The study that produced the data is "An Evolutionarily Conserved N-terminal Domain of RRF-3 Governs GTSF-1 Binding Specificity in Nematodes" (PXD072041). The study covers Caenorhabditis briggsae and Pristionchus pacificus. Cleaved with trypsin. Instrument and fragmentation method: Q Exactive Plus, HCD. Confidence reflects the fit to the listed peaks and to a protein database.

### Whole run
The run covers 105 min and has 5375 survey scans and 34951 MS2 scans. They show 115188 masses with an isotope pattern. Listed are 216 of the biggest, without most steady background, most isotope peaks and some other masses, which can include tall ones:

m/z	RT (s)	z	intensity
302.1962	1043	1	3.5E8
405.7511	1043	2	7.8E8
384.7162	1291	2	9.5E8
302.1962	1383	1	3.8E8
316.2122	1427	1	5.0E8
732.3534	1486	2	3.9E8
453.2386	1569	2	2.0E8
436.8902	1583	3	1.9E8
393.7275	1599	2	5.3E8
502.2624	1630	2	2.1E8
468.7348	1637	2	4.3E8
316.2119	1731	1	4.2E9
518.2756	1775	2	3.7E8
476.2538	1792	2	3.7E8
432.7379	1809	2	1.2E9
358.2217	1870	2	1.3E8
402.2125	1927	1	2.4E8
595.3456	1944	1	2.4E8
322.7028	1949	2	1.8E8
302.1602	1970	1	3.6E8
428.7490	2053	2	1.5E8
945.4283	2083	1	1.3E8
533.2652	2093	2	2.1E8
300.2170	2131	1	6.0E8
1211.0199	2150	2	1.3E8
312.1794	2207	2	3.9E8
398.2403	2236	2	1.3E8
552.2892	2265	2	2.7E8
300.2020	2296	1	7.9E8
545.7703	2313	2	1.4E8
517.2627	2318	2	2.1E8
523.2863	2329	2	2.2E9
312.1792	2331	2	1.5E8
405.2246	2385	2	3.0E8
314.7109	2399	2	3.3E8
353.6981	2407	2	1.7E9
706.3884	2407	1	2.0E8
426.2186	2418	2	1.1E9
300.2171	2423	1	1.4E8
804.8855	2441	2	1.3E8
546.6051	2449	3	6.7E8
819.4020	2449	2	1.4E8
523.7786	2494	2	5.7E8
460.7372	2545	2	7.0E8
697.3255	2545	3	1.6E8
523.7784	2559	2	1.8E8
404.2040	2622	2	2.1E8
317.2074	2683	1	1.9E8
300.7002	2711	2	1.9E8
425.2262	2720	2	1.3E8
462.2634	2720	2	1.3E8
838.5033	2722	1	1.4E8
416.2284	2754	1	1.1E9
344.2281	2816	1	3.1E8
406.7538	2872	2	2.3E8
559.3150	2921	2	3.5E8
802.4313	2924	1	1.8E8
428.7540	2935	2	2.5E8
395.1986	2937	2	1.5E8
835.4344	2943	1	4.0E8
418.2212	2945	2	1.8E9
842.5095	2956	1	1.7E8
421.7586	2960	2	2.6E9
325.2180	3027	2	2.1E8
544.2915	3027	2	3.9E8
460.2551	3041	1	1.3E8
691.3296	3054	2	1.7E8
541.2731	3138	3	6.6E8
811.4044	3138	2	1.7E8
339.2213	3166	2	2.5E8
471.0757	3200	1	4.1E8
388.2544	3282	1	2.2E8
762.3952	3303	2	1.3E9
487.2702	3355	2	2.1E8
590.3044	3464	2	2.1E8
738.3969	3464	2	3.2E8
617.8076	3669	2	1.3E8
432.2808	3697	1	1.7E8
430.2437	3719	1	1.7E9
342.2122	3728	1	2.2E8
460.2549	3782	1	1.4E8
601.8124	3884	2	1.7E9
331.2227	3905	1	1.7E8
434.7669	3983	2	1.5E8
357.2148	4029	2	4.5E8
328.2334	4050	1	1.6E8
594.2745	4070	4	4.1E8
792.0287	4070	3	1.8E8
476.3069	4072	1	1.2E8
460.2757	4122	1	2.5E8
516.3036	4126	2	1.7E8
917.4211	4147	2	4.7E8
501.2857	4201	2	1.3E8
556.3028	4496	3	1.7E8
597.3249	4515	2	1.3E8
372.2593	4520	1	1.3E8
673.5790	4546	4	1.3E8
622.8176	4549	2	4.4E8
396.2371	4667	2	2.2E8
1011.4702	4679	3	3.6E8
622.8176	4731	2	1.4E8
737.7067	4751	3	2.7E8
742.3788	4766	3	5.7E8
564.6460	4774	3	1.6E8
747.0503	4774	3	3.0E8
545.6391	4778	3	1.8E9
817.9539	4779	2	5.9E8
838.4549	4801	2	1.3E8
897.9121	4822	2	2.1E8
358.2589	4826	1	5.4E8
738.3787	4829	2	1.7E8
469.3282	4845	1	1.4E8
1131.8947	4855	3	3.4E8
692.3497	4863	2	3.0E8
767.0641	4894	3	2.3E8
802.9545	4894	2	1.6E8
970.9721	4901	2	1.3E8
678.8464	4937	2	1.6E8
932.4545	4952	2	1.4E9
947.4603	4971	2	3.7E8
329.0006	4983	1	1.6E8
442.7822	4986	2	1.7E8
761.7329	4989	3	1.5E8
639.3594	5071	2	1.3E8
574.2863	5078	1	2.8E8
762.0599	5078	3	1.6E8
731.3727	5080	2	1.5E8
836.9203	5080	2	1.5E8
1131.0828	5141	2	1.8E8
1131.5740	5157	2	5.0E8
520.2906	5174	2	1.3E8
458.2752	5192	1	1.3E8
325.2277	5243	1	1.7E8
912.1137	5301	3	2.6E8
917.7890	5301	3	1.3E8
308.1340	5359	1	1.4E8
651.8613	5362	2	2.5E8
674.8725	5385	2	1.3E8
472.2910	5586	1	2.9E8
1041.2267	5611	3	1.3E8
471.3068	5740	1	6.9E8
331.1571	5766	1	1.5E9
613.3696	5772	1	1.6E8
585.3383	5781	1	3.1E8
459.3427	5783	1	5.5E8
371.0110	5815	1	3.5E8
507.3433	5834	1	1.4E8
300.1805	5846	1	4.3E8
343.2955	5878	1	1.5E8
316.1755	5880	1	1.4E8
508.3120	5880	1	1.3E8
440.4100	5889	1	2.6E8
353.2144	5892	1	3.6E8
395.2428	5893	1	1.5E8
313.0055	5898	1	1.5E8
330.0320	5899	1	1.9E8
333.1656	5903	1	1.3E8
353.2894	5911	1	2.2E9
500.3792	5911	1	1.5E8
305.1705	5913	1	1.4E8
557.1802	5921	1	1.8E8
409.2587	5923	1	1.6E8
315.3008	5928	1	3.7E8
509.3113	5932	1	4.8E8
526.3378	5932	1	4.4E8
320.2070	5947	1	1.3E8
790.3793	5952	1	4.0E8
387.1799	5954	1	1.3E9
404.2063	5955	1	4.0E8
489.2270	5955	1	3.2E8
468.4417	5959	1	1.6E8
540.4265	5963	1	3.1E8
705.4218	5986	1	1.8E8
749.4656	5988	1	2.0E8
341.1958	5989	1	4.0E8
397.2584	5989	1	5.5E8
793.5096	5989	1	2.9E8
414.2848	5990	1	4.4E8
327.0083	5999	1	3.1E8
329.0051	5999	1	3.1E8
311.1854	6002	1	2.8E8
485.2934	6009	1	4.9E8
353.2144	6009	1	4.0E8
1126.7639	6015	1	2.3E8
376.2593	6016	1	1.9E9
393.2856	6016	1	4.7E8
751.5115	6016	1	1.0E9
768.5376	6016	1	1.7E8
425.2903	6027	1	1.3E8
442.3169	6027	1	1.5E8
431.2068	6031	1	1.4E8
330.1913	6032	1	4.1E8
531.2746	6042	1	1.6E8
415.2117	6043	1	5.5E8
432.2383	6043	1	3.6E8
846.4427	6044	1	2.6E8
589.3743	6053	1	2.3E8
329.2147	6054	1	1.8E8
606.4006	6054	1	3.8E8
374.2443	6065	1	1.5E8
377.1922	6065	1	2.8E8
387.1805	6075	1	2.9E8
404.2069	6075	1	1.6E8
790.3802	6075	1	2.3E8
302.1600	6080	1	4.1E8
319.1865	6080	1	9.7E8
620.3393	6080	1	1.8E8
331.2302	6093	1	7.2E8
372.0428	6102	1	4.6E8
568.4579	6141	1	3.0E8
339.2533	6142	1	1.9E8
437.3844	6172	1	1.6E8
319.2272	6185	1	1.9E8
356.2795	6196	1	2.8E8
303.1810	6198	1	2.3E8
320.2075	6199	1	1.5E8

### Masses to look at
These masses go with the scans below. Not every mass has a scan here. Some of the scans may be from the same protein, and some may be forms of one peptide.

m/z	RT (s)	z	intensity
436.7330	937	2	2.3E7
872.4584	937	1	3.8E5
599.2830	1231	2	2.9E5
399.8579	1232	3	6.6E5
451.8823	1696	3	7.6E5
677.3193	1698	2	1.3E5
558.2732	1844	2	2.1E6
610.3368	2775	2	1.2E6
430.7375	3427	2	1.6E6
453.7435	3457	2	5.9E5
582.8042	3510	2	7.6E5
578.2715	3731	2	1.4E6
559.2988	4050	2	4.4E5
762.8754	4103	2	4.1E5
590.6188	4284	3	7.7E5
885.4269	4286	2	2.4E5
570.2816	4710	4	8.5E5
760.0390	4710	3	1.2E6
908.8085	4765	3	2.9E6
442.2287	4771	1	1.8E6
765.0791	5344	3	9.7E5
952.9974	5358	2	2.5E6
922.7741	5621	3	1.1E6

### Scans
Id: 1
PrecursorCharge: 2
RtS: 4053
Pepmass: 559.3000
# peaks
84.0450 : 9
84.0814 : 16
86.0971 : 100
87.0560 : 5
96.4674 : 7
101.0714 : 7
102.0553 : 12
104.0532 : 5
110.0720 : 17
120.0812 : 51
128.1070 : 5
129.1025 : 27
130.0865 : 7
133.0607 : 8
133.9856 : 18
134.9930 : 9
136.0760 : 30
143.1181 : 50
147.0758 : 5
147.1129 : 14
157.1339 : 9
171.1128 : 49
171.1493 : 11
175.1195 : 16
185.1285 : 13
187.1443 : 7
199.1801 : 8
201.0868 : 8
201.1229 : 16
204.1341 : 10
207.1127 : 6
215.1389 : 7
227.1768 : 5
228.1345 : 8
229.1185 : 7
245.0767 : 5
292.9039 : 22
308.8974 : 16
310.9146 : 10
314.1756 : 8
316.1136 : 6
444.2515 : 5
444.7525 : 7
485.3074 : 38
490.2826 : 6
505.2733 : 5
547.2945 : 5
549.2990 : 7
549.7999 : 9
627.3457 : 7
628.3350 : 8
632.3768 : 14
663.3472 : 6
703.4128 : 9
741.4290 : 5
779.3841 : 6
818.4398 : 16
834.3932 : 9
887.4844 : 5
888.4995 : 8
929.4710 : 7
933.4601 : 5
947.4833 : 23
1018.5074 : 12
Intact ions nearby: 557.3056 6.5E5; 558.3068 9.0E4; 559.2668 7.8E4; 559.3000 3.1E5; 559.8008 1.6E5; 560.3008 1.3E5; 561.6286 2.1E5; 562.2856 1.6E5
Plausible peptides: {"VAEDAFPALGK": "secure"}
Source protein: Zinc finger protein (WBGene00112908, A0A2A6B3X1, Pristionchus pacificus)
Interpreted peaks: 84.0450 imm. E-H2O, 84.0814 imm. K-NH3, 86.0971 imm. L/I, 102.0553 imm. E, 120.0812 imm. F, 129.1025 y1-H2O, 130.0865 y1-NH3, 143.1181 a2, 147.1129 y1, 157.1339 int(AL-CO), 171.1128 b2, 185.1285 int(AL), 201.0868 int(AE), 204.1341 y2, 245.0767 int(ED), 316.1136 int(AED), 485.3074 y5, 632.3768 y6, 703.4128 y7, 818.4398 y8, 929.4710 y9-H2O, 947.4833 y9

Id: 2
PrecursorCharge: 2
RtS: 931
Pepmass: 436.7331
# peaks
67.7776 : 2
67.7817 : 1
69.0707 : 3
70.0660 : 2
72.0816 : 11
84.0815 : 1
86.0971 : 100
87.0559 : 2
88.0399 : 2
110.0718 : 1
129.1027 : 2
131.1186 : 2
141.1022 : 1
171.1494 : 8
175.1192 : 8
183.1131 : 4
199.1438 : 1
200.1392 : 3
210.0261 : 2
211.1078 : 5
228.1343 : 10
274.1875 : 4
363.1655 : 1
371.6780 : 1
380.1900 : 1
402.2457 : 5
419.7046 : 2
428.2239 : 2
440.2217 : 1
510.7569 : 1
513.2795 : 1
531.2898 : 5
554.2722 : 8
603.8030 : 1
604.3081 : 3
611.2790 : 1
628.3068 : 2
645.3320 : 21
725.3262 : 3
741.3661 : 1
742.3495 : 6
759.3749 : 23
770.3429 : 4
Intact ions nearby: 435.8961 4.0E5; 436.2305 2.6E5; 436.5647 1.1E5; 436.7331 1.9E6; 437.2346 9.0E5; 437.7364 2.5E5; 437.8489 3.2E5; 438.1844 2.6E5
Plausible peptides: {"QVNEQVR": "probable"}
Source protein: Exocyst complex component Sec3 PIP2-binding N-terminal domain-containing protein (WBGene00108266, A0A8R1UE42, Pristionchus pacificus)
Interpreted peaks: 72.0816 imm. V, 87.0559 imm. N, 175.1192 y1, 200.1392 a2, 211.1078 b2-NH3, 228.1343 b2, 274.1875 y2, 402.2457 y3, 428.2239 p-NH3 2+, 513.2795 y4-H2O, 531.2898 y4, 628.3068 y5-NH3, 645.3320 y5

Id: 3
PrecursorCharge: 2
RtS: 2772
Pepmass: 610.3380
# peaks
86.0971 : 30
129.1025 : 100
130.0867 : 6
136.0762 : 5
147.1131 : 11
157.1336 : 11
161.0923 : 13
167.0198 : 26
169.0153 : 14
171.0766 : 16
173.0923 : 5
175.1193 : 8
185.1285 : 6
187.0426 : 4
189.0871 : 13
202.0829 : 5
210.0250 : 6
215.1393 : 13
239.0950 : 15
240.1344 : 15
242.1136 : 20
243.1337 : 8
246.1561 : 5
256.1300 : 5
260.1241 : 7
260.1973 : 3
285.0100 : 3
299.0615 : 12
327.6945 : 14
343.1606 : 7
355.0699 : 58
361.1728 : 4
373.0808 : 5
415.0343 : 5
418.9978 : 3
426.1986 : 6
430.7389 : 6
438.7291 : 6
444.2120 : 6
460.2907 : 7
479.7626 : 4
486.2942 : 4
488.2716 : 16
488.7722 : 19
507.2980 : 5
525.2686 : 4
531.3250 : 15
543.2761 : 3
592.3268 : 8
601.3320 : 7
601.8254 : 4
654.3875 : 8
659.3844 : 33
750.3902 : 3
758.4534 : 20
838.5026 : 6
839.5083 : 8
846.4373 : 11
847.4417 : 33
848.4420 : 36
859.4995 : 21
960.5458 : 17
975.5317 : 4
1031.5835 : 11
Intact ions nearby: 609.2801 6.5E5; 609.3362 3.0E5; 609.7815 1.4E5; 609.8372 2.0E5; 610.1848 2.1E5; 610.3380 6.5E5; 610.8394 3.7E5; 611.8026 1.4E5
Plausible peptides: {"TSATTVQATLAR": "secure"}
Source protein: Glycogen synthase kinase-3 (WBGene00098103, A0A2A6BMW0, Pristionchus pacificus)
Interpreted peaks: 86.0971 imm. L/I, 161.0923 a2, 171.0766 b2-H2O, 175.1193 y1, 189.0871 b2, 242.1136 b3-H2O, 246.1561 y2, 260.1241 b3, 343.1606 b4-H2O, 361.1728 b4, 444.2120 b5-H2O, 460.2907 y4, 531.3250 y5, 543.2761 b6-H2O, 601.3320 p-H2O 2+, 601.8254 p-NH3 2+, 659.3844 y6, 758.4534 y7, 859.4995 y8, 960.5458 y9, 1031.5835 y10

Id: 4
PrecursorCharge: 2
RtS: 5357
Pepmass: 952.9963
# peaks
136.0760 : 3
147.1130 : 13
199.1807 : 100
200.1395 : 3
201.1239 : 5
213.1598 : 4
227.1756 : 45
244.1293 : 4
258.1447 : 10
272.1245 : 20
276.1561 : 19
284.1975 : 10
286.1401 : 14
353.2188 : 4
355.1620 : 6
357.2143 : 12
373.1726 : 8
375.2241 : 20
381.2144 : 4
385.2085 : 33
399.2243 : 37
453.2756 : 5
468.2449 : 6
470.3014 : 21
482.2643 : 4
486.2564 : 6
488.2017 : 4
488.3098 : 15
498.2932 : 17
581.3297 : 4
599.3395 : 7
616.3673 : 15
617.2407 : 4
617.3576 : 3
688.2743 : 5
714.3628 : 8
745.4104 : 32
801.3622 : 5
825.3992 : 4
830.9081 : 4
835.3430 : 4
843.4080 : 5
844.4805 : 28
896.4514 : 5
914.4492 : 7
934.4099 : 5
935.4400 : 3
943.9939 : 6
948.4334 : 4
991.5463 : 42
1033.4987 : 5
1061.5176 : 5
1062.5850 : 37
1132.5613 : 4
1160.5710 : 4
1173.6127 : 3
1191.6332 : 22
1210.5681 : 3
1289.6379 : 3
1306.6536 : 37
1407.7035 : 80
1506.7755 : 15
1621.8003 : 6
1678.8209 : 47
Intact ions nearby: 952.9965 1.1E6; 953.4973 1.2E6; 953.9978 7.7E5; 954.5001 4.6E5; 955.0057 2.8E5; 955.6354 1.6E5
Plausible peptides: {"LIGDVTDEAFVEQLVEK": "secure"}
Source protein: Dhs-14 (WBGene00103819, A0A2A6BT38, Pristionchus pacificus)
Interpreted peaks: 147.1130 y1, 199.1807 a2, 201.1239 int(VT), 213.1598 int(LV), 227.1756 b2, 258.1447 y2-H2O, 272.1245 int(GDV), 276.1561 y2, 284.1975 b3, 286.1401 int(IGD), 357.2143 y3-H2O, 373.1726 int(GDVT), 375.2241 y3, 381.2144 b4-H2O, 385.2085 int(IGDV), 399.2243 b4, 470.3014 y4-H2O, 488.3098 y4, 498.2932 b5, 581.3297 b6-H2O, 599.3395 b6, 616.3673 y5, 714.3628 b7, 745.4104 y6, 825.3992 b8-H2O, 830.9081 y15-H2O 2+, 843.4080 b8, 844.4805 y7, 896.4514 y16 2+, 914.4492 b9, 943.9939 p-H2O 2+, 991.5463 y8, 1061.5176 b10, 1062.5850 y9, 1173.6127 y10-H2O, 1191.6332 y10, 1289.6379 b12, 1306.6536 y11, 1407.7035 y12, 1506.7755 y13, 1621.8003 y14, 1678.8209 y15

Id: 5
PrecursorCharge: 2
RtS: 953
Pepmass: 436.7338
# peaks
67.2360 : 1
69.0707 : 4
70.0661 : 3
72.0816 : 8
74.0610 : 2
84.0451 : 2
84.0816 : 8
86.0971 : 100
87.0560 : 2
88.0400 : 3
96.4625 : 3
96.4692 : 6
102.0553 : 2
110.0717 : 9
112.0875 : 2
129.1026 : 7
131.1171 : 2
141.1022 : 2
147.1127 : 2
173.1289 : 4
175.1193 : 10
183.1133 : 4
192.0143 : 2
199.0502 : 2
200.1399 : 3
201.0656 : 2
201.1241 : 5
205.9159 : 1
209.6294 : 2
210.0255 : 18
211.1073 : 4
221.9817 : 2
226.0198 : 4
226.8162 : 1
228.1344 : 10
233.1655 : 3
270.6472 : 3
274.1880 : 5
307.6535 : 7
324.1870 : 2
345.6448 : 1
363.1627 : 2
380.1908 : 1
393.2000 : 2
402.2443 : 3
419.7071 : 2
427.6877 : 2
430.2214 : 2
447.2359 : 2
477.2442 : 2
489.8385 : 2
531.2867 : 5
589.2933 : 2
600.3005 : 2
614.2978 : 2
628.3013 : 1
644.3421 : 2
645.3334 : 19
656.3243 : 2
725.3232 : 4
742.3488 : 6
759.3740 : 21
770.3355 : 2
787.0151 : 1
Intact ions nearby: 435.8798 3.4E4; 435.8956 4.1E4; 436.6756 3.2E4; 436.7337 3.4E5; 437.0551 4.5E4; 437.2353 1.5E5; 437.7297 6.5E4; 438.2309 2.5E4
The same precursor as scan 2 and at about the same time. Shared peaks include scan 2's b2, y1, y2, y3, y4 and y5.
Plausible peptides: {"QVNEQVR": "probable"}
Source protein: Exocyst complex component Sec3 PIP2-binding N-terminal domain-containing protein (WBGene00108266, A0A8R1UE42, Pristionchus pacificus)
Interpreted peaks: 72.0816 imm. V, 84.0451 imm. E-H2O, 87.0560 imm. N, 102.0553 imm. E, 112.0875 imm. R-NH3, 175.1193 y1, 200.1399 a2, 211.1073 b2-NH3, 228.1344 b2, 274.1880 y2, 402.2443 y3, 531.2867 y4, 628.3013 y5-NH3, 645.3334 y5

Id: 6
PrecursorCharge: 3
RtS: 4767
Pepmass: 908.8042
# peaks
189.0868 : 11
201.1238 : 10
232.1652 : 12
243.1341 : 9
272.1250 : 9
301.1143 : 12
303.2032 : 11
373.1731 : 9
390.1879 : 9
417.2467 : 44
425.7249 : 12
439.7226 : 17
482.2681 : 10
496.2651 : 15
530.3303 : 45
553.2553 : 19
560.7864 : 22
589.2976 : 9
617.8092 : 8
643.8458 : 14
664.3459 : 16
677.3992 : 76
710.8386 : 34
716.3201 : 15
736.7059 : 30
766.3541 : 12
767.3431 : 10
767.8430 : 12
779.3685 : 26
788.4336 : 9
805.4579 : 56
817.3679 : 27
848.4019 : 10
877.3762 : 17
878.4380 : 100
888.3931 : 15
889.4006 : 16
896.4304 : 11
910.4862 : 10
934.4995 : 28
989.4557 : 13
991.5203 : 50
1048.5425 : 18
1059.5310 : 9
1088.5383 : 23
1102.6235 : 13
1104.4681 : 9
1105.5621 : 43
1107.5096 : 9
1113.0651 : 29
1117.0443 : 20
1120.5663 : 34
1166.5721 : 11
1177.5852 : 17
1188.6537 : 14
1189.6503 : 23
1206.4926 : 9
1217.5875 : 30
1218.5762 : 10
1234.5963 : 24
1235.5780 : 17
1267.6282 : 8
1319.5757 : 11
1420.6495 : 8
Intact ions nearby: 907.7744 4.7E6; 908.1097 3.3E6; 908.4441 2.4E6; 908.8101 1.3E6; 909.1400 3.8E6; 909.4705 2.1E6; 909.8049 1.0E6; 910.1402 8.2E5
Plausible peptides: not identified

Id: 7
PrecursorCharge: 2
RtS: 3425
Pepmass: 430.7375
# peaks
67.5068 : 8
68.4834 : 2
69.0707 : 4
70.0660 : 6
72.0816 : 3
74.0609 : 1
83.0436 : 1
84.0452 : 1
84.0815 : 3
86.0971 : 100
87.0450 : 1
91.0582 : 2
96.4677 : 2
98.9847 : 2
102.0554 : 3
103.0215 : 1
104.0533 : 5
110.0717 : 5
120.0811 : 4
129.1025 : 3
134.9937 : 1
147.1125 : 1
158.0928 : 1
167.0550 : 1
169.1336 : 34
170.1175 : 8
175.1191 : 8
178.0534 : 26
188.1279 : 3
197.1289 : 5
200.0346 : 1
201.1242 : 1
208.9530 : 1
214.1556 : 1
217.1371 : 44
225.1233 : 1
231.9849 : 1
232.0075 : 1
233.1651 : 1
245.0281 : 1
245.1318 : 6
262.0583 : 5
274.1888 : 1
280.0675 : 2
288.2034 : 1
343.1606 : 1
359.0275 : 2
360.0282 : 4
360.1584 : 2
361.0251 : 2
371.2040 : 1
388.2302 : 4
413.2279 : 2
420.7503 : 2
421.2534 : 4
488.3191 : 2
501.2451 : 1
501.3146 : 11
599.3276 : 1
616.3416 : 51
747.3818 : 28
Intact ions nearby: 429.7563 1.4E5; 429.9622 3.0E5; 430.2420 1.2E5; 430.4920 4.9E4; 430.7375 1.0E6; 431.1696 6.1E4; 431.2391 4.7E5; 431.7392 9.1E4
Plausible peptides: {"IMDINVR": "secure"}
Source protein: Dhs-14 (WBGene00103819, A0A2A6BT38, Pristionchus pacificus)
Interpreted peaks: 72.0816 imm. V, 86.0971 imm. L/I, 104.0533 imm. M, 158.0928 y1-NH3, 175.1191 y1, 217.1371 a2, 245.1318 b2, 274.1888 y2, 343.1606 int(DIN), 360.1584 b3, 371.2040 y3-NH3, 388.2302 y3, 501.3146 y4, 616.3416 y5, 747.3818 y6

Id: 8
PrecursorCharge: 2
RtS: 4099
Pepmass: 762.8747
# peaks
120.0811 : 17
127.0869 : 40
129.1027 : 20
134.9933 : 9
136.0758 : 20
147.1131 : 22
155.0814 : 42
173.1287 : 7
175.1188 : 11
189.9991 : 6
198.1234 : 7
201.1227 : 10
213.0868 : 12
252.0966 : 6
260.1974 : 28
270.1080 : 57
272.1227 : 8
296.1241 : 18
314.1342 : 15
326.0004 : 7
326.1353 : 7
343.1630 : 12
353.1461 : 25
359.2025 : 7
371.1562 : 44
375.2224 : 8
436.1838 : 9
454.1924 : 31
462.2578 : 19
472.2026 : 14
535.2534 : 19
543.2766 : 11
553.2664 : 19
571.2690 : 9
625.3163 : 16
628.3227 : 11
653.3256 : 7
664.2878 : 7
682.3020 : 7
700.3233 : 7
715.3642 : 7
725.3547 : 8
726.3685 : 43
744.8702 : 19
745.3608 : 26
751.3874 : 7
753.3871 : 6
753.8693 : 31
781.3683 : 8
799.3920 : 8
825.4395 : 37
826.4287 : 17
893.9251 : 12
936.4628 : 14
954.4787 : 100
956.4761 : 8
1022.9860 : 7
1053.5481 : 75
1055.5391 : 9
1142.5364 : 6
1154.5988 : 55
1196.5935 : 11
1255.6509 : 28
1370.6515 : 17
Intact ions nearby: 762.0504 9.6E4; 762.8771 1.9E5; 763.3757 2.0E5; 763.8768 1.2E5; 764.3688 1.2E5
Plausible peptides: {"GPDTTVEVTYSDLK": "secure"}
Source protein: Glycogen synthase kinase-3 (WBGene00098103, A0A2A6BMW0, Pristionchus pacificus)
Interpreted peaks: 127.0869 a2, 129.1027 y1-H2O, 136.0758 imm. Y, 147.1131 y1, 155.0814 b2, 173.1287 int(TV-CO), 201.1227 int(TV), 213.0868 int(PD), 252.0966 b3-H2O, 260.1974 y2, 270.1080 b3, 296.1241 int(PDT-H2O), 314.1342 int(PDT), 343.1630 a4, 353.1461 b4-H2O, 371.1562 b4, 375.2224 y3, 454.1924 b5-H2O, 462.2578 y4, 472.2026 b5, 543.2766 a6, 553.2664 b6-H2O, 571.2690 b6, 625.3163 y5, 628.3227 y11 2+, 682.3020 b7-H2O, 700.3233 b7, 725.3547 y13-H2O 2+, 726.3685 y6, 753.8693 p-H2O 2+, 781.3683 b8-H2O, 799.3920 b8, 825.4395 y7, 936.4628 y8-H2O, 954.4787 y8, 1053.5481 y9, 1154.5988 y10, 1255.6509 y11, 1370.6515 y12

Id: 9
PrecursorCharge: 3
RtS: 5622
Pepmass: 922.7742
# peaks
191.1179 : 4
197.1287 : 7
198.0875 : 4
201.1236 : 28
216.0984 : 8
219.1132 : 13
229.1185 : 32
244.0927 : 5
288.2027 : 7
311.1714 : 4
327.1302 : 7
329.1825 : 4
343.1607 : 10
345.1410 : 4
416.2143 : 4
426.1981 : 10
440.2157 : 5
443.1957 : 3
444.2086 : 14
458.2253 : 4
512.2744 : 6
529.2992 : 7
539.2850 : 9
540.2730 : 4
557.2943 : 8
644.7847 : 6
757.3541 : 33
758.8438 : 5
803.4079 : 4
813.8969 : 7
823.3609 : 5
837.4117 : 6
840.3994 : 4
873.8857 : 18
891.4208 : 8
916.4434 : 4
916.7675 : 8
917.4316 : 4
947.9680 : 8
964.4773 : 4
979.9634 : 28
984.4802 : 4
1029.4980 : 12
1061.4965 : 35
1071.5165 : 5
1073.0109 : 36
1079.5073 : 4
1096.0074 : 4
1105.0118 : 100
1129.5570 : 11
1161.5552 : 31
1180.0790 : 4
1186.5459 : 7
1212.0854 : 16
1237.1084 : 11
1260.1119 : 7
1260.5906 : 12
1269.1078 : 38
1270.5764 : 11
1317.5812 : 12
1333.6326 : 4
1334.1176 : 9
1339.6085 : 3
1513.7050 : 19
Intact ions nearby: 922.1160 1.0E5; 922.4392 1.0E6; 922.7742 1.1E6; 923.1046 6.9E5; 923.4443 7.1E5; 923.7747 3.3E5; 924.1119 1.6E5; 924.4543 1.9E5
Plausible peptides: {"VENTLSYIVTELDEM[Oxidation]EREEFFR picked at isotope +1": "secure"}
Source protein: V-type proton ATPase subunit D (WBGene00104883, A0A2A6BA32, Pristionchus pacificus)
Interpreted peaks: 198.0875 int(NT-H2O), 201.1236 a2, 216.0984 int(NT), 229.1185 b2, 244.0927 int(EN), 311.1714 int(NTL-H2O), 327.1302 int(ENT-H2O), 329.1825 int(NTL), 343.1607 b3, 345.1410 int(ENT), 416.2143 a4, 426.1981 b4-H2O, 444.2086 b4, 458.2253 int(ENTL), 529.2992 a5, 539.2850 b5-H2O, 540.2730 b5-NH3, 557.2943 b5, 644.7847 y9 2+, 758.8438 y11 2+, 823.3609 y12 2+, 873.8857 y13 2+, 916.4434 p-H2O 3+, 916.7675 p-NH3 3+, 947.9680 y15-CH4SO 2+, 979.9634 y15 2+, 1029.4980 y16-CH4SO 2+, 1061.4965 y16 2+, 1073.0109 y17-CH4SO 2+, 1096.0074 y17-H2O 2+, 1105.0118 y17 2+, 1129.5570 y18-CH4SO 2+, 1161.5552 y18 2+, 1180.0790 y19-CH4SO 2+, 1212.0854 y19 2+, 1237.1084 y20-CH4SO 2+, 1260.1119 y20-H2O 2+, 1260.5906 y20-NH3 2+, 1269.1078 y20 2+, 1333.6326 y21 2+

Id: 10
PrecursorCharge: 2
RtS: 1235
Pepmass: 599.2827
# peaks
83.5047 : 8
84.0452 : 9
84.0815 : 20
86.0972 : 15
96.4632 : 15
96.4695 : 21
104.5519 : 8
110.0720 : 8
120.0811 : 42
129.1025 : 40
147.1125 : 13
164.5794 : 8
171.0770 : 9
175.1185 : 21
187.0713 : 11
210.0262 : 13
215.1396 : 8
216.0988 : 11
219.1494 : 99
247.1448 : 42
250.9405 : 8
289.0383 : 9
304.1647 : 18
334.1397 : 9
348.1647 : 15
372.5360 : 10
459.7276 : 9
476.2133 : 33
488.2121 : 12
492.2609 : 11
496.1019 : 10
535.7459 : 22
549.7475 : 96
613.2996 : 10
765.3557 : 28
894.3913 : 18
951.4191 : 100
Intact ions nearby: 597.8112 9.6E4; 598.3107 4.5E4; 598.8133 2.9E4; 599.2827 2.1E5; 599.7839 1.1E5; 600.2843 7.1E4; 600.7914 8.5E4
Plausible peptides: {"VFGEGSEGC[Carbamidomethyl]KK": "probable"}
Source protein: Dhs-14 (WBGene00103819, A0A2A6BT38, Pristionchus pacificus)
Interpreted peaks: 84.0452 imm. E-H2O, 84.0815 imm. K-NH3, 120.0811 imm. F, 129.1025 y1-H2O, 147.1125 y1, 187.0713 int(GE), 219.1494 a2, 247.1448 b2, 304.1647 b3, 334.1397 int(FGE), 476.2133 y9 2+, 492.2609 y4, 549.7475 y10 2+, 765.3557 y7, 894.3913 y8, 951.4191 y9

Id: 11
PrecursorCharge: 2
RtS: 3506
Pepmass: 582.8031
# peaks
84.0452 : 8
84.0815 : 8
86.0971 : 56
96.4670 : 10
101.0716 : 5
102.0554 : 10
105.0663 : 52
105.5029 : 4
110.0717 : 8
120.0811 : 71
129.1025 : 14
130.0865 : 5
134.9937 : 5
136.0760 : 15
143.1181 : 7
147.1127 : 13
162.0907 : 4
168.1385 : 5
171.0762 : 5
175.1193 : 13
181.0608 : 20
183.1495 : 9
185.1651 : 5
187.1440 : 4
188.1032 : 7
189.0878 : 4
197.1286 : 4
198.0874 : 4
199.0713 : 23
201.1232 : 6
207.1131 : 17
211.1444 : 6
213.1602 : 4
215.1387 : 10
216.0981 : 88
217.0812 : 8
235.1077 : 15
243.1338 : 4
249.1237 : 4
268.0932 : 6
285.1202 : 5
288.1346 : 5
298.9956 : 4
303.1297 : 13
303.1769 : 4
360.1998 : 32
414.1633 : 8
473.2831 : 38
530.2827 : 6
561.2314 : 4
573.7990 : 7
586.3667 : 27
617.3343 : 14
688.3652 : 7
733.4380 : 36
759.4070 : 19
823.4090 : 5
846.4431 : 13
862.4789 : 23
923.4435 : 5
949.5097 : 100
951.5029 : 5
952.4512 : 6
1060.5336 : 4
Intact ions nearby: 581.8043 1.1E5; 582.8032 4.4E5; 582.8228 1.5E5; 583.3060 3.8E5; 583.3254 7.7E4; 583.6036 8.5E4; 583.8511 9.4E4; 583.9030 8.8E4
Plausible peptides: {"SQSEFIIGQR": "secure"}
Source protein: Dhs-14 (WBGene00103819, A0A2A6BT38, Pristionchus pacificus)
Interpreted peaks: 84.0452 imm. E-H2O, 86.0971 imm. L/I, 101.0716 imm. Q, 102.0554 imm. E, 120.0811 imm. F, 175.1193 y1, 188.1032 a2, 189.0878 int(SE-CO), 198.0874 b2-H2O, 199.0713 b2-NH3, 216.0981 b2, 217.0812 int(SE), 285.1202 b3-H2O, 303.1297 b3, 303.1769 y2, 360.1998 y3, 414.1633 b4-H2O, 473.2831 y4, 530.2827 y9-H2O 2+, 561.2314 b5-H2O, 573.7990 p-H2O 2+, 586.3667 y5, 733.4380 y6, 862.4789 y7, 949.5097 y8, 1060.5336 y9-NH3

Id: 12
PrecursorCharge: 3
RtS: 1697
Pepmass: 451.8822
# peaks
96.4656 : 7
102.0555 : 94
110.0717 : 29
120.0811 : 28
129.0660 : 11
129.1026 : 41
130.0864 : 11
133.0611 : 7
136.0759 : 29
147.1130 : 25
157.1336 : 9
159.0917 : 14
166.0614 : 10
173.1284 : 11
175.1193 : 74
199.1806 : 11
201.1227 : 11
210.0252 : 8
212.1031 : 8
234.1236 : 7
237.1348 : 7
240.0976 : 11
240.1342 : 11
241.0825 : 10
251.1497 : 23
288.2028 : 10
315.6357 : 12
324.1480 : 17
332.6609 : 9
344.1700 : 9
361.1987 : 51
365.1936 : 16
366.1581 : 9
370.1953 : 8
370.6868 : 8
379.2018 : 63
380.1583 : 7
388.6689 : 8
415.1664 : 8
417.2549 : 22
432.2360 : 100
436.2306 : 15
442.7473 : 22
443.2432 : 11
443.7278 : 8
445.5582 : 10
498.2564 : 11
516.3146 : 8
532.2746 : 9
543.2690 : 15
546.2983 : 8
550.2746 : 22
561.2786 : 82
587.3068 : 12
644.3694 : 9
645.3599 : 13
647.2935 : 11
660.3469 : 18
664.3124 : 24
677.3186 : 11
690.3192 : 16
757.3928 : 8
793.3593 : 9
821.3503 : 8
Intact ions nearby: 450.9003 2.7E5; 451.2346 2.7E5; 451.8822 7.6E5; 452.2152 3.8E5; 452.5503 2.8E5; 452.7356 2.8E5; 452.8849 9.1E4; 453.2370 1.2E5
Plausible peptides: {"IHNANNEEAWR": "secure"}
Source protein: holocytochrome-c synthase (WBGene00107950, A0A2A6CYT2, Pristionchus pacificus)
Interpreted peaks: 102.0555 imm. E, 110.0717 imm. H, 159.0917 imm. W, 175.1193 y1, 251.1497 b2, 324.1480 b6-NH3 2+, 332.6609 b6 2+, 344.1700 y2-NH3, 361.1987 y2, 365.1936 b3, 388.6689 b7-NH3 2+, 432.2360 y3, 436.2306 b4, 543.2690 y4-H2O, 550.2746 b5, 561.2786 y4, 647.2935 b6-NH3, 664.3124 b6, 677.3186 p 2+, 690.3192 y5, 793.3593 b7

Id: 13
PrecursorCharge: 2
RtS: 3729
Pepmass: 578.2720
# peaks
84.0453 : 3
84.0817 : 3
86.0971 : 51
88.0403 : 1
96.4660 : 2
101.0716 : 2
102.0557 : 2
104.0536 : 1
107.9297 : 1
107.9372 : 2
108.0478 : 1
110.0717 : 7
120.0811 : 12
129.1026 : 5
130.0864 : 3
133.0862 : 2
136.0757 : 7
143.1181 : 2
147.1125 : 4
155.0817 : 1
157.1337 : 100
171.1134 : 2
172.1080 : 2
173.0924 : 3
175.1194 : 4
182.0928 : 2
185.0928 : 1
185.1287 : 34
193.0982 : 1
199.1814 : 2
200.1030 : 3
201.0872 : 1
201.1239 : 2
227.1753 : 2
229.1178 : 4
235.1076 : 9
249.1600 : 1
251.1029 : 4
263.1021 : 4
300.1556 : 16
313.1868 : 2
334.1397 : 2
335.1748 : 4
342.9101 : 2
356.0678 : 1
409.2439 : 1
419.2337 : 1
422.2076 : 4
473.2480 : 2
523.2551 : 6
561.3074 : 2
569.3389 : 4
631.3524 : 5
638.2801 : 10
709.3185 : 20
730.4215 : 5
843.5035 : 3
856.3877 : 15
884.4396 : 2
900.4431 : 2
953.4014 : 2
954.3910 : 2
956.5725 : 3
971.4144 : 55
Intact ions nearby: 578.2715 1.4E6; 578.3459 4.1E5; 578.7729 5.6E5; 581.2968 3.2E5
Plausible peptides: {"AIDFADTSGMK": "secure"}
Source protein: V-type proton ATPase subunit D (WBGene00104883, A0A2A6BA32, Pristionchus pacificus)
Interpreted peaks: 84.0817 imm. K-NH3, 86.0971 imm. L/I, 88.0403 imm. D, 104.0536 imm. M, 120.0811 imm. F, 129.1026 y1-H2O, 130.0864 y1-NH3, 147.1125 y1, 157.1337 a2, 185.1287 b2, 201.1239 int(ID-CO), 229.1178 int(ID), 235.1076 int(DF-CO), 263.1021 int(DF), 300.1556 b3, 334.1397 int(DFA), 335.1748 y3, 422.2076 y4, 523.2551 y5, 638.2801 y6, 709.3185 y7, 856.3877 y8, 953.4014 y9-H2O, 954.3910 y9-NH3, 971.4144 y9
Probably mixed in: QAILVSAVQAR (2+, m/z 578.35): 175.1194 y1, 200.1030 b2, 313.1868 b3, 631.3524 y6, 730.4215 y7, 843.5035 y8

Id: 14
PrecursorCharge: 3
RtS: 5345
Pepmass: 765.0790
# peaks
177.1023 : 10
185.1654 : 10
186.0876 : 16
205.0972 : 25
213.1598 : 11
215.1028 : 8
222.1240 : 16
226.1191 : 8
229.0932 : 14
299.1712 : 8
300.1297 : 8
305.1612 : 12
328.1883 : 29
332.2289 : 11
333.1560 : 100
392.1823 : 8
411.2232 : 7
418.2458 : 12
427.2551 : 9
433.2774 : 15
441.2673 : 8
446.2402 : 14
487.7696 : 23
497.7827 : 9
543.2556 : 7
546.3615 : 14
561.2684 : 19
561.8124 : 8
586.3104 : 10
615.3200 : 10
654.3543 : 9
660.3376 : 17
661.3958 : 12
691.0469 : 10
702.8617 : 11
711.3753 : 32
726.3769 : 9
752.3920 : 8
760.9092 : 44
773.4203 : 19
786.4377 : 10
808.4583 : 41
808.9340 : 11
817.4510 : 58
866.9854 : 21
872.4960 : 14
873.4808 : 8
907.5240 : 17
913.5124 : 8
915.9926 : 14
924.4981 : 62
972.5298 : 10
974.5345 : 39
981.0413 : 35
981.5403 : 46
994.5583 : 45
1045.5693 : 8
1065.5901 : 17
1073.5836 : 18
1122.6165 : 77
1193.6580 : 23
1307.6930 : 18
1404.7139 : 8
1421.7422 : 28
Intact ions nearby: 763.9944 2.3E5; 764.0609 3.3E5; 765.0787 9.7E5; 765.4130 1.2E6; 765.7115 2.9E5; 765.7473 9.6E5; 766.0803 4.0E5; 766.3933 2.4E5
Plausible peptides: {"FGQLDVLVNNAGASVFDLTGKK": "secure"}
Source protein: Dhs-14 (WBGene00103819, A0A2A6BT38, Pristionchus pacificus)
Interpreted peaks: 177.1023 a2, 185.1654 int(VL-CO), 186.0876 int(GQ), 205.0972 b2, 213.1598 int(VL), 215.1028 int(DV), 229.0932 int(NN), 299.1712 int(GQL), 300.1297 int(NNA), 305.1612 a3, 328.1883 int(LDV), 332.2289 y3, 333.1560 b3, 418.2458 a4, 427.2551 int(DVLV), 433.2774 y4, 446.2402 b4, 497.7827 y9 2+, 543.2556 b5-H2O, 546.3615 y5, 561.2684 b5, 561.8124 y11 2+, 654.3543 y13 2+, 660.3376 b6, 661.3958 y6, 702.8617 y14-NH3 2+, 711.3753 y14 2+, 752.3920 y15-NH3 2+, 760.9092 y15 2+, 773.4203 b7, 808.4583 y7, 808.9340 y16-NH3 2+, 817.4510 y16 2+, 866.9854 y17 2+, 872.4960 b8, 907.5240 y8, 915.9926 y18-NH3 2+, 924.4981 y18 2+, 972.5298 y19-NH3 2+, 981.0413 y19 2+, 981.5403 y19 2+ 13C, 994.5583 y9, 1065.5901 y10, 1073.5836 y21 2+, 1122.6165 y11, 1193.6580 y12, 1307.6930 y13, 1404.7139 y14-NH3, 1421.7422 y14

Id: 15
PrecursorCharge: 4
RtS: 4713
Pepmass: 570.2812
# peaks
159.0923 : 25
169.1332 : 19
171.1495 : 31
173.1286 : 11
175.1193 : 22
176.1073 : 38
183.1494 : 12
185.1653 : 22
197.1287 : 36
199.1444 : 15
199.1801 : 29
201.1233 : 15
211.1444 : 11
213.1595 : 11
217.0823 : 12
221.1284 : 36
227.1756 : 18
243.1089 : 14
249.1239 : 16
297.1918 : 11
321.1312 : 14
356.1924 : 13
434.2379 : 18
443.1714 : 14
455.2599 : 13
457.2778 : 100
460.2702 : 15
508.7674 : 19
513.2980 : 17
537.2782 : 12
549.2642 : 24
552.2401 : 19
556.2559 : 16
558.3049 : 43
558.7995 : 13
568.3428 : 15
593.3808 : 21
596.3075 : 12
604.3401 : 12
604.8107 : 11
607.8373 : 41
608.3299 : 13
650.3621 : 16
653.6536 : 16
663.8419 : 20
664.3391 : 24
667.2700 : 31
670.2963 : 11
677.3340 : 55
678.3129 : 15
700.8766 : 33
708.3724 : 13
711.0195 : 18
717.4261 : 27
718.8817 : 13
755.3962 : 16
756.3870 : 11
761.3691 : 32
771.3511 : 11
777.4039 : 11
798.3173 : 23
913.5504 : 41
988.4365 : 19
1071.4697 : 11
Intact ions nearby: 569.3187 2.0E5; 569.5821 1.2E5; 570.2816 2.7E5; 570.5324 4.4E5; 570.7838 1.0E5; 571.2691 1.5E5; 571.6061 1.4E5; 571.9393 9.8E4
Plausible peptides: {"FTAGDFSHTVIQNVSHAQYR": "probable"}
Source protein: V-type proton ATPase subunit D (WBGene00104883, A0A2A6BA32, Pristionchus pacificus)
Interpreted peaks: 175.1193 y1, 221.1284 a2, 249.1239 b2, 537.2782 y4, 596.3075 y15 3+, 653.6536 y17 3+, 677.3340 y18 3+, 708.3724 y12 2+, 711.0195 y19 3+, 761.3691 y6

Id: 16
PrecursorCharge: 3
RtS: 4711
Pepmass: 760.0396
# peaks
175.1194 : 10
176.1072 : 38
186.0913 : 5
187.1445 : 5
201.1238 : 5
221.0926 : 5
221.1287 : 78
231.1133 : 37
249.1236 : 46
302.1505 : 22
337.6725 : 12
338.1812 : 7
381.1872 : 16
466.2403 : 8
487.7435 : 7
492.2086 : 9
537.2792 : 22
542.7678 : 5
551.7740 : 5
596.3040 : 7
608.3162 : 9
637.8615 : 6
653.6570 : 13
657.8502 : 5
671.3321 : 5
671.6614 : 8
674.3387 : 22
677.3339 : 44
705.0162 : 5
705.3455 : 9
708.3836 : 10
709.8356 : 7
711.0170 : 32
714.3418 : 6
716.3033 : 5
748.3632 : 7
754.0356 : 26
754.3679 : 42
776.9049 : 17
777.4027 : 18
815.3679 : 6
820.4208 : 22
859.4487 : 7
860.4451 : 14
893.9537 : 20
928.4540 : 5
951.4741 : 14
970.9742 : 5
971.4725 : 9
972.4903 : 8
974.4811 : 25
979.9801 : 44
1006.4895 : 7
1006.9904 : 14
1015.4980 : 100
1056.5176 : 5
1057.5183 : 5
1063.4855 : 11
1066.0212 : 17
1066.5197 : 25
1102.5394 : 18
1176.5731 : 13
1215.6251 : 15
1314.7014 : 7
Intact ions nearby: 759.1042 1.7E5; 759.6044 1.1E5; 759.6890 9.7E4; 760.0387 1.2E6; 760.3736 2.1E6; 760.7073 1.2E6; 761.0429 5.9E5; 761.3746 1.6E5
The same neutral mass as scan 15, in a different charge state and at about the same time. The peaks in common include that scan's b2, y1, y4, y17 3+, y18 3+ and y19 3+.
Plausible peptides: {"FTAGDFSHTVIQNVSHAQYR": "secure"}
Source protein: V-type proton ATPase subunit D (WBGene00104883, A0A2A6BA32, Pristionchus pacificus)
Interpreted peaks: 175.1194 y1, 201.1238 int(TV), 221.1287 a2, 231.1133 b2-H2O, 249.1236 b2, 302.1505 b3-H2O, 337.6725 y5 2+, 338.1812 y2, 381.1872 y6 2+, 466.2403 y3, 487.7435 y8 2+, 492.2086 b5, 537.2792 y4, 542.7678 y9-H2O 2+, 551.7740 y9 2+, 608.3162 y10 2+, 653.6570 y17 3+, 657.8502 y11 2+, 674.3387 y5, 677.3339 y18 3+, 709.8356 b13 2+, 711.0170 y19 3+, 754.0356 p-H2O 3+, 754.3679 p-NH3 3+, 776.9049 y13 2+, 777.4027 y13 2+ 13C, 820.4208 y14 2+, 860.4451 y7, 893.9537 y15 2+, 951.4741 y16 2+, 970.9742 b18 2+, 971.4725 y17-NH3 2+, 974.4811 y8, 979.9801 y17 2+, 1006.4895 y18-H2O 2+, 1006.9904 y18-NH3 2+, 1015.4980 y18 2+, 1063.4855 b10, 1066.0212 y19 2+, 1066.5197 y19 2+ 13C, 1102.5394 y9, 1176.5731 b11, 1215.6251 y10, 1314.7014 y11

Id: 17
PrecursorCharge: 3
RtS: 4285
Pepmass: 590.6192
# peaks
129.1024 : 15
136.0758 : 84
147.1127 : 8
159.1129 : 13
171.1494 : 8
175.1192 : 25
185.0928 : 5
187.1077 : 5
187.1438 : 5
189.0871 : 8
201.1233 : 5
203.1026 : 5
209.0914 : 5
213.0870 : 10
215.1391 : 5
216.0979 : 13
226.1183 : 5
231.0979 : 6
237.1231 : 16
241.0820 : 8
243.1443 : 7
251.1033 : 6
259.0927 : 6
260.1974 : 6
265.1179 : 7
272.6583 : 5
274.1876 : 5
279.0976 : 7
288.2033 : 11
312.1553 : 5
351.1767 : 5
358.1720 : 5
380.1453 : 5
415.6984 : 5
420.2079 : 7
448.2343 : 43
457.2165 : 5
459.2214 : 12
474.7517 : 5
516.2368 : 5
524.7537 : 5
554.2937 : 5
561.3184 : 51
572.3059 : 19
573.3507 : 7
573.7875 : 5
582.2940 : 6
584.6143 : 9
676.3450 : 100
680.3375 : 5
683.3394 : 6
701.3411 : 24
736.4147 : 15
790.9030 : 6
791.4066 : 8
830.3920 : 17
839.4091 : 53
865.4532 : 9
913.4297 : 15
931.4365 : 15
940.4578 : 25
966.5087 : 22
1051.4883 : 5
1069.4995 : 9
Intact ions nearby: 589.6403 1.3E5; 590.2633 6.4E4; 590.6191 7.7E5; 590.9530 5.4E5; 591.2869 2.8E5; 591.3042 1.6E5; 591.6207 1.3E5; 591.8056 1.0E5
Plausible peptides: {"NKDTLEETYDLC[Carbamidomethyl]LR": "secure"}
Source protein: Dhs-14 (WBGene00103819, A0A2A6BT38, Pristionchus pacificus)
Interpreted peaks: 136.0758 imm. Y, 175.1192 y1, 187.1438 int(TL-CO), 203.1026 int(ET-CO), 213.0870 int(ET-H2O), 215.1391 int(TL), 226.1183 b2-NH3, 231.0979 int(ET), 237.1231 int(TY-CO), 241.0820 int(EE-H2O), 243.1443 b2, 251.1033 int(YD-CO), 259.0927 int(EE), 265.1179 int(TY), 279.0976 int(YD), 288.2033 y2, 351.1767 b6 2+, 358.1720 b3, 380.1453 int(TYD), 415.6984 b7 2+, 420.2079 y6 2+, 448.2343 y3, 457.2165 b8-H2O 2+, 459.2214 b4, 554.2937 b5-H2O, 561.3184 y4, 572.3059 b5, 584.6143 p-H2O 3+, 676.3450 y5, 683.3394 b6-H2O, 701.3411 b6, 830.3920 b7, 839.4091 y6, 913.4297 b8-H2O, 931.4365 b8, 940.4578 y7, 1051.4883 y8-H2O, 1069.4995 y8

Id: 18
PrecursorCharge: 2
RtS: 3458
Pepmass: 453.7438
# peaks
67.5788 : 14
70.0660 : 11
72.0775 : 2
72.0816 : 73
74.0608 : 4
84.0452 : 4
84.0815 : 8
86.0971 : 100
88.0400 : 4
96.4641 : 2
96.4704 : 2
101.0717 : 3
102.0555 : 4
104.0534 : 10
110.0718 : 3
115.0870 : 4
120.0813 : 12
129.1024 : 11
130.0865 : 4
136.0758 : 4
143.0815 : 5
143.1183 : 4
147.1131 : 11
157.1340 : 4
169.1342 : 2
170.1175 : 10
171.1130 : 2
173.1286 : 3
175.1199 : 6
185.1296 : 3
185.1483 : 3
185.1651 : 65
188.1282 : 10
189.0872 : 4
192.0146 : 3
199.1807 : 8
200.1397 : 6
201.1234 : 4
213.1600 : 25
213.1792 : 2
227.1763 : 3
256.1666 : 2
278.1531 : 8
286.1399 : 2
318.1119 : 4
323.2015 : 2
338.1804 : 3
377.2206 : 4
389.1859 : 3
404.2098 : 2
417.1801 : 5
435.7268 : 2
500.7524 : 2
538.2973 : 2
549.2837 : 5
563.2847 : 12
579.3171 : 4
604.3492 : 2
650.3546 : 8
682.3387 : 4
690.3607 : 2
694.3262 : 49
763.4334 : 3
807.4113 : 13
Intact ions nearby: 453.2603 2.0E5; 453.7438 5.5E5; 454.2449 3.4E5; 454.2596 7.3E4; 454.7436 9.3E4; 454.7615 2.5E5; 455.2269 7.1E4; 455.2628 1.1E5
Plausible peptides: {"VLMGEVMK": "secure"}
Source protein: V-type proton ATPase subunit D (WBGene00104883, A0A2A6BA32, Pristionchus pacificus)
Interpreted peaks: 72.0816 imm. V, 84.0452 imm. E-H2O, 84.0815 imm. K-NH3, 86.0971 imm. L/I, 102.0555 imm. E, 104.0534 imm. M, 129.1024 y1-H2O, 130.0865 y1-NH3, 147.1131 y1, 185.1651 a2, 213.1600 b2, 278.1531 y2, 286.1399 int(GEV), 318.1119 int(MGE), 377.2206 y3, 404.2098 y7 2+, 417.1801 int(MGEV), 563.2847 y5, 694.3262 y6, 807.4113 y7
Probably mixed in: AAIATMLSK (2+, m/z 453.26): 143.0815 b2, 256.1666 b3, 579.3171 y5, 650.3546 y6, 763.4334 y7

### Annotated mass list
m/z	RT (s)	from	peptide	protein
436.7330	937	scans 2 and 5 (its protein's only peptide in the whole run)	QVNEQVR	Exocyst complex component Sec3 PIP2-binding N-terminal domain-containing protein (A0A8R1UE42) (rests on one peptide)
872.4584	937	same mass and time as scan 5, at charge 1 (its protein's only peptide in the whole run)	QVNEQVR	Exocyst complex component Sec3 PIP2-binding N-terminal domain-containing protein (A0A8R1UE42) (rests on one peptide)
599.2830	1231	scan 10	VFGEGSEGC[Carbamidomethyl]KK	Dhs-14 (A0A2A6BT38)
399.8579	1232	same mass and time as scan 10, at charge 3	VFGEGSEGC[Carbamidomethyl]KK	Dhs-14 (A0A2A6BT38)
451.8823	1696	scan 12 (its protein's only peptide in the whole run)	IHNANNEEAWR	holocytochrome-c synthase (A0A2A6CYT2) (rests on one peptide)
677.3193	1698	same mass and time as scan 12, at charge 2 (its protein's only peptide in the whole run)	IHNANNEEAWR	holocytochrome-c synthase (A0A2A6CYT2) (rests on one peptide)
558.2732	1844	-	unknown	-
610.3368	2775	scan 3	TSATTVQATLAR	Glycogen synthase kinase-3 (A0A2A6BMW0)
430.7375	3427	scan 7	IMDINVR	Dhs-14 (A0A2A6BT38)
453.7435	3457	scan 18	VLMGEVMK	V-type proton ATPase subunit D (A0A2A6BA32)
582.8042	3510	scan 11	SQSEFIIGQR	Dhs-14 (A0A2A6BT38)
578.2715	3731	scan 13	AIDFADTSGMK	V-type proton ATPase subunit D (A0A2A6BA32)
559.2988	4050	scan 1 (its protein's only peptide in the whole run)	VAEDAFPALGK	Zinc finger protein (A0A2A6B3X1) (rests on one peptide)
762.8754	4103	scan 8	GPDTTVEVTYSDLK	Glycogen synthase kinase-3 (A0A2A6BMW0)
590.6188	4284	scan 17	NKDTLEETYDLC[Carbamidomethyl]LR	Dhs-14 (A0A2A6BT38)
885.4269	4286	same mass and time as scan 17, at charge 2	NKDTLEETYDLC[Carbamidomethyl]LR	Dhs-14 (A0A2A6BT38)
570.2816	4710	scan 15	FTAGDFSHTVIQNVSHAQYR	V-type proton ATPase subunit D (A0A2A6BA32)
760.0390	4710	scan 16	FTAGDFSHTVIQNVSHAQYR	V-type proton ATPase subunit D (A0A2A6BA32)
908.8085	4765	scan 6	unknown	-
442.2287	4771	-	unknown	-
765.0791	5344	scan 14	FGQLDVLVNNAGASVFDLTGKK	Dhs-14 (A0A2A6BT38)
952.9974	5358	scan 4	LIGDVTDEAFVEQLVEK	Dhs-14 (A0A2A6BT38)
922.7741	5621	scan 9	VENTLSYIVTELDEM[Oxidation]EREEFFR picked at isotope +1	V-type proton ATPase subunit D (A0A2A6BA32)

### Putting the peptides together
- Scans 3 and 8: 2 peptides of Glycogen synthase kinase-3 (WBGene00098103, A0A2A6BMW0, Pristionchus pacificus). These scans cover residues 15-40 of its 379 residues.
- Scans 4, 7, 10, 11, 14 and 17: 6 peptides of Dhs-14 (WBGene00103819, A0A2A6BT38, Pristionchus pacificus). These scans cover residues 39-52, 63-79, 84-105, 117-123, 216-226 and 524-533 of its 550 residues.
- Scans 9, 13, 15, 16 and 18: 4 peptides of V-type proton ATPase subunit D (WBGene00104883, A0A2A6BA32, Pristionchus pacificus). These scans cover residues 65-72, 83-102, 189-210 and 233-243 of its 257 residues.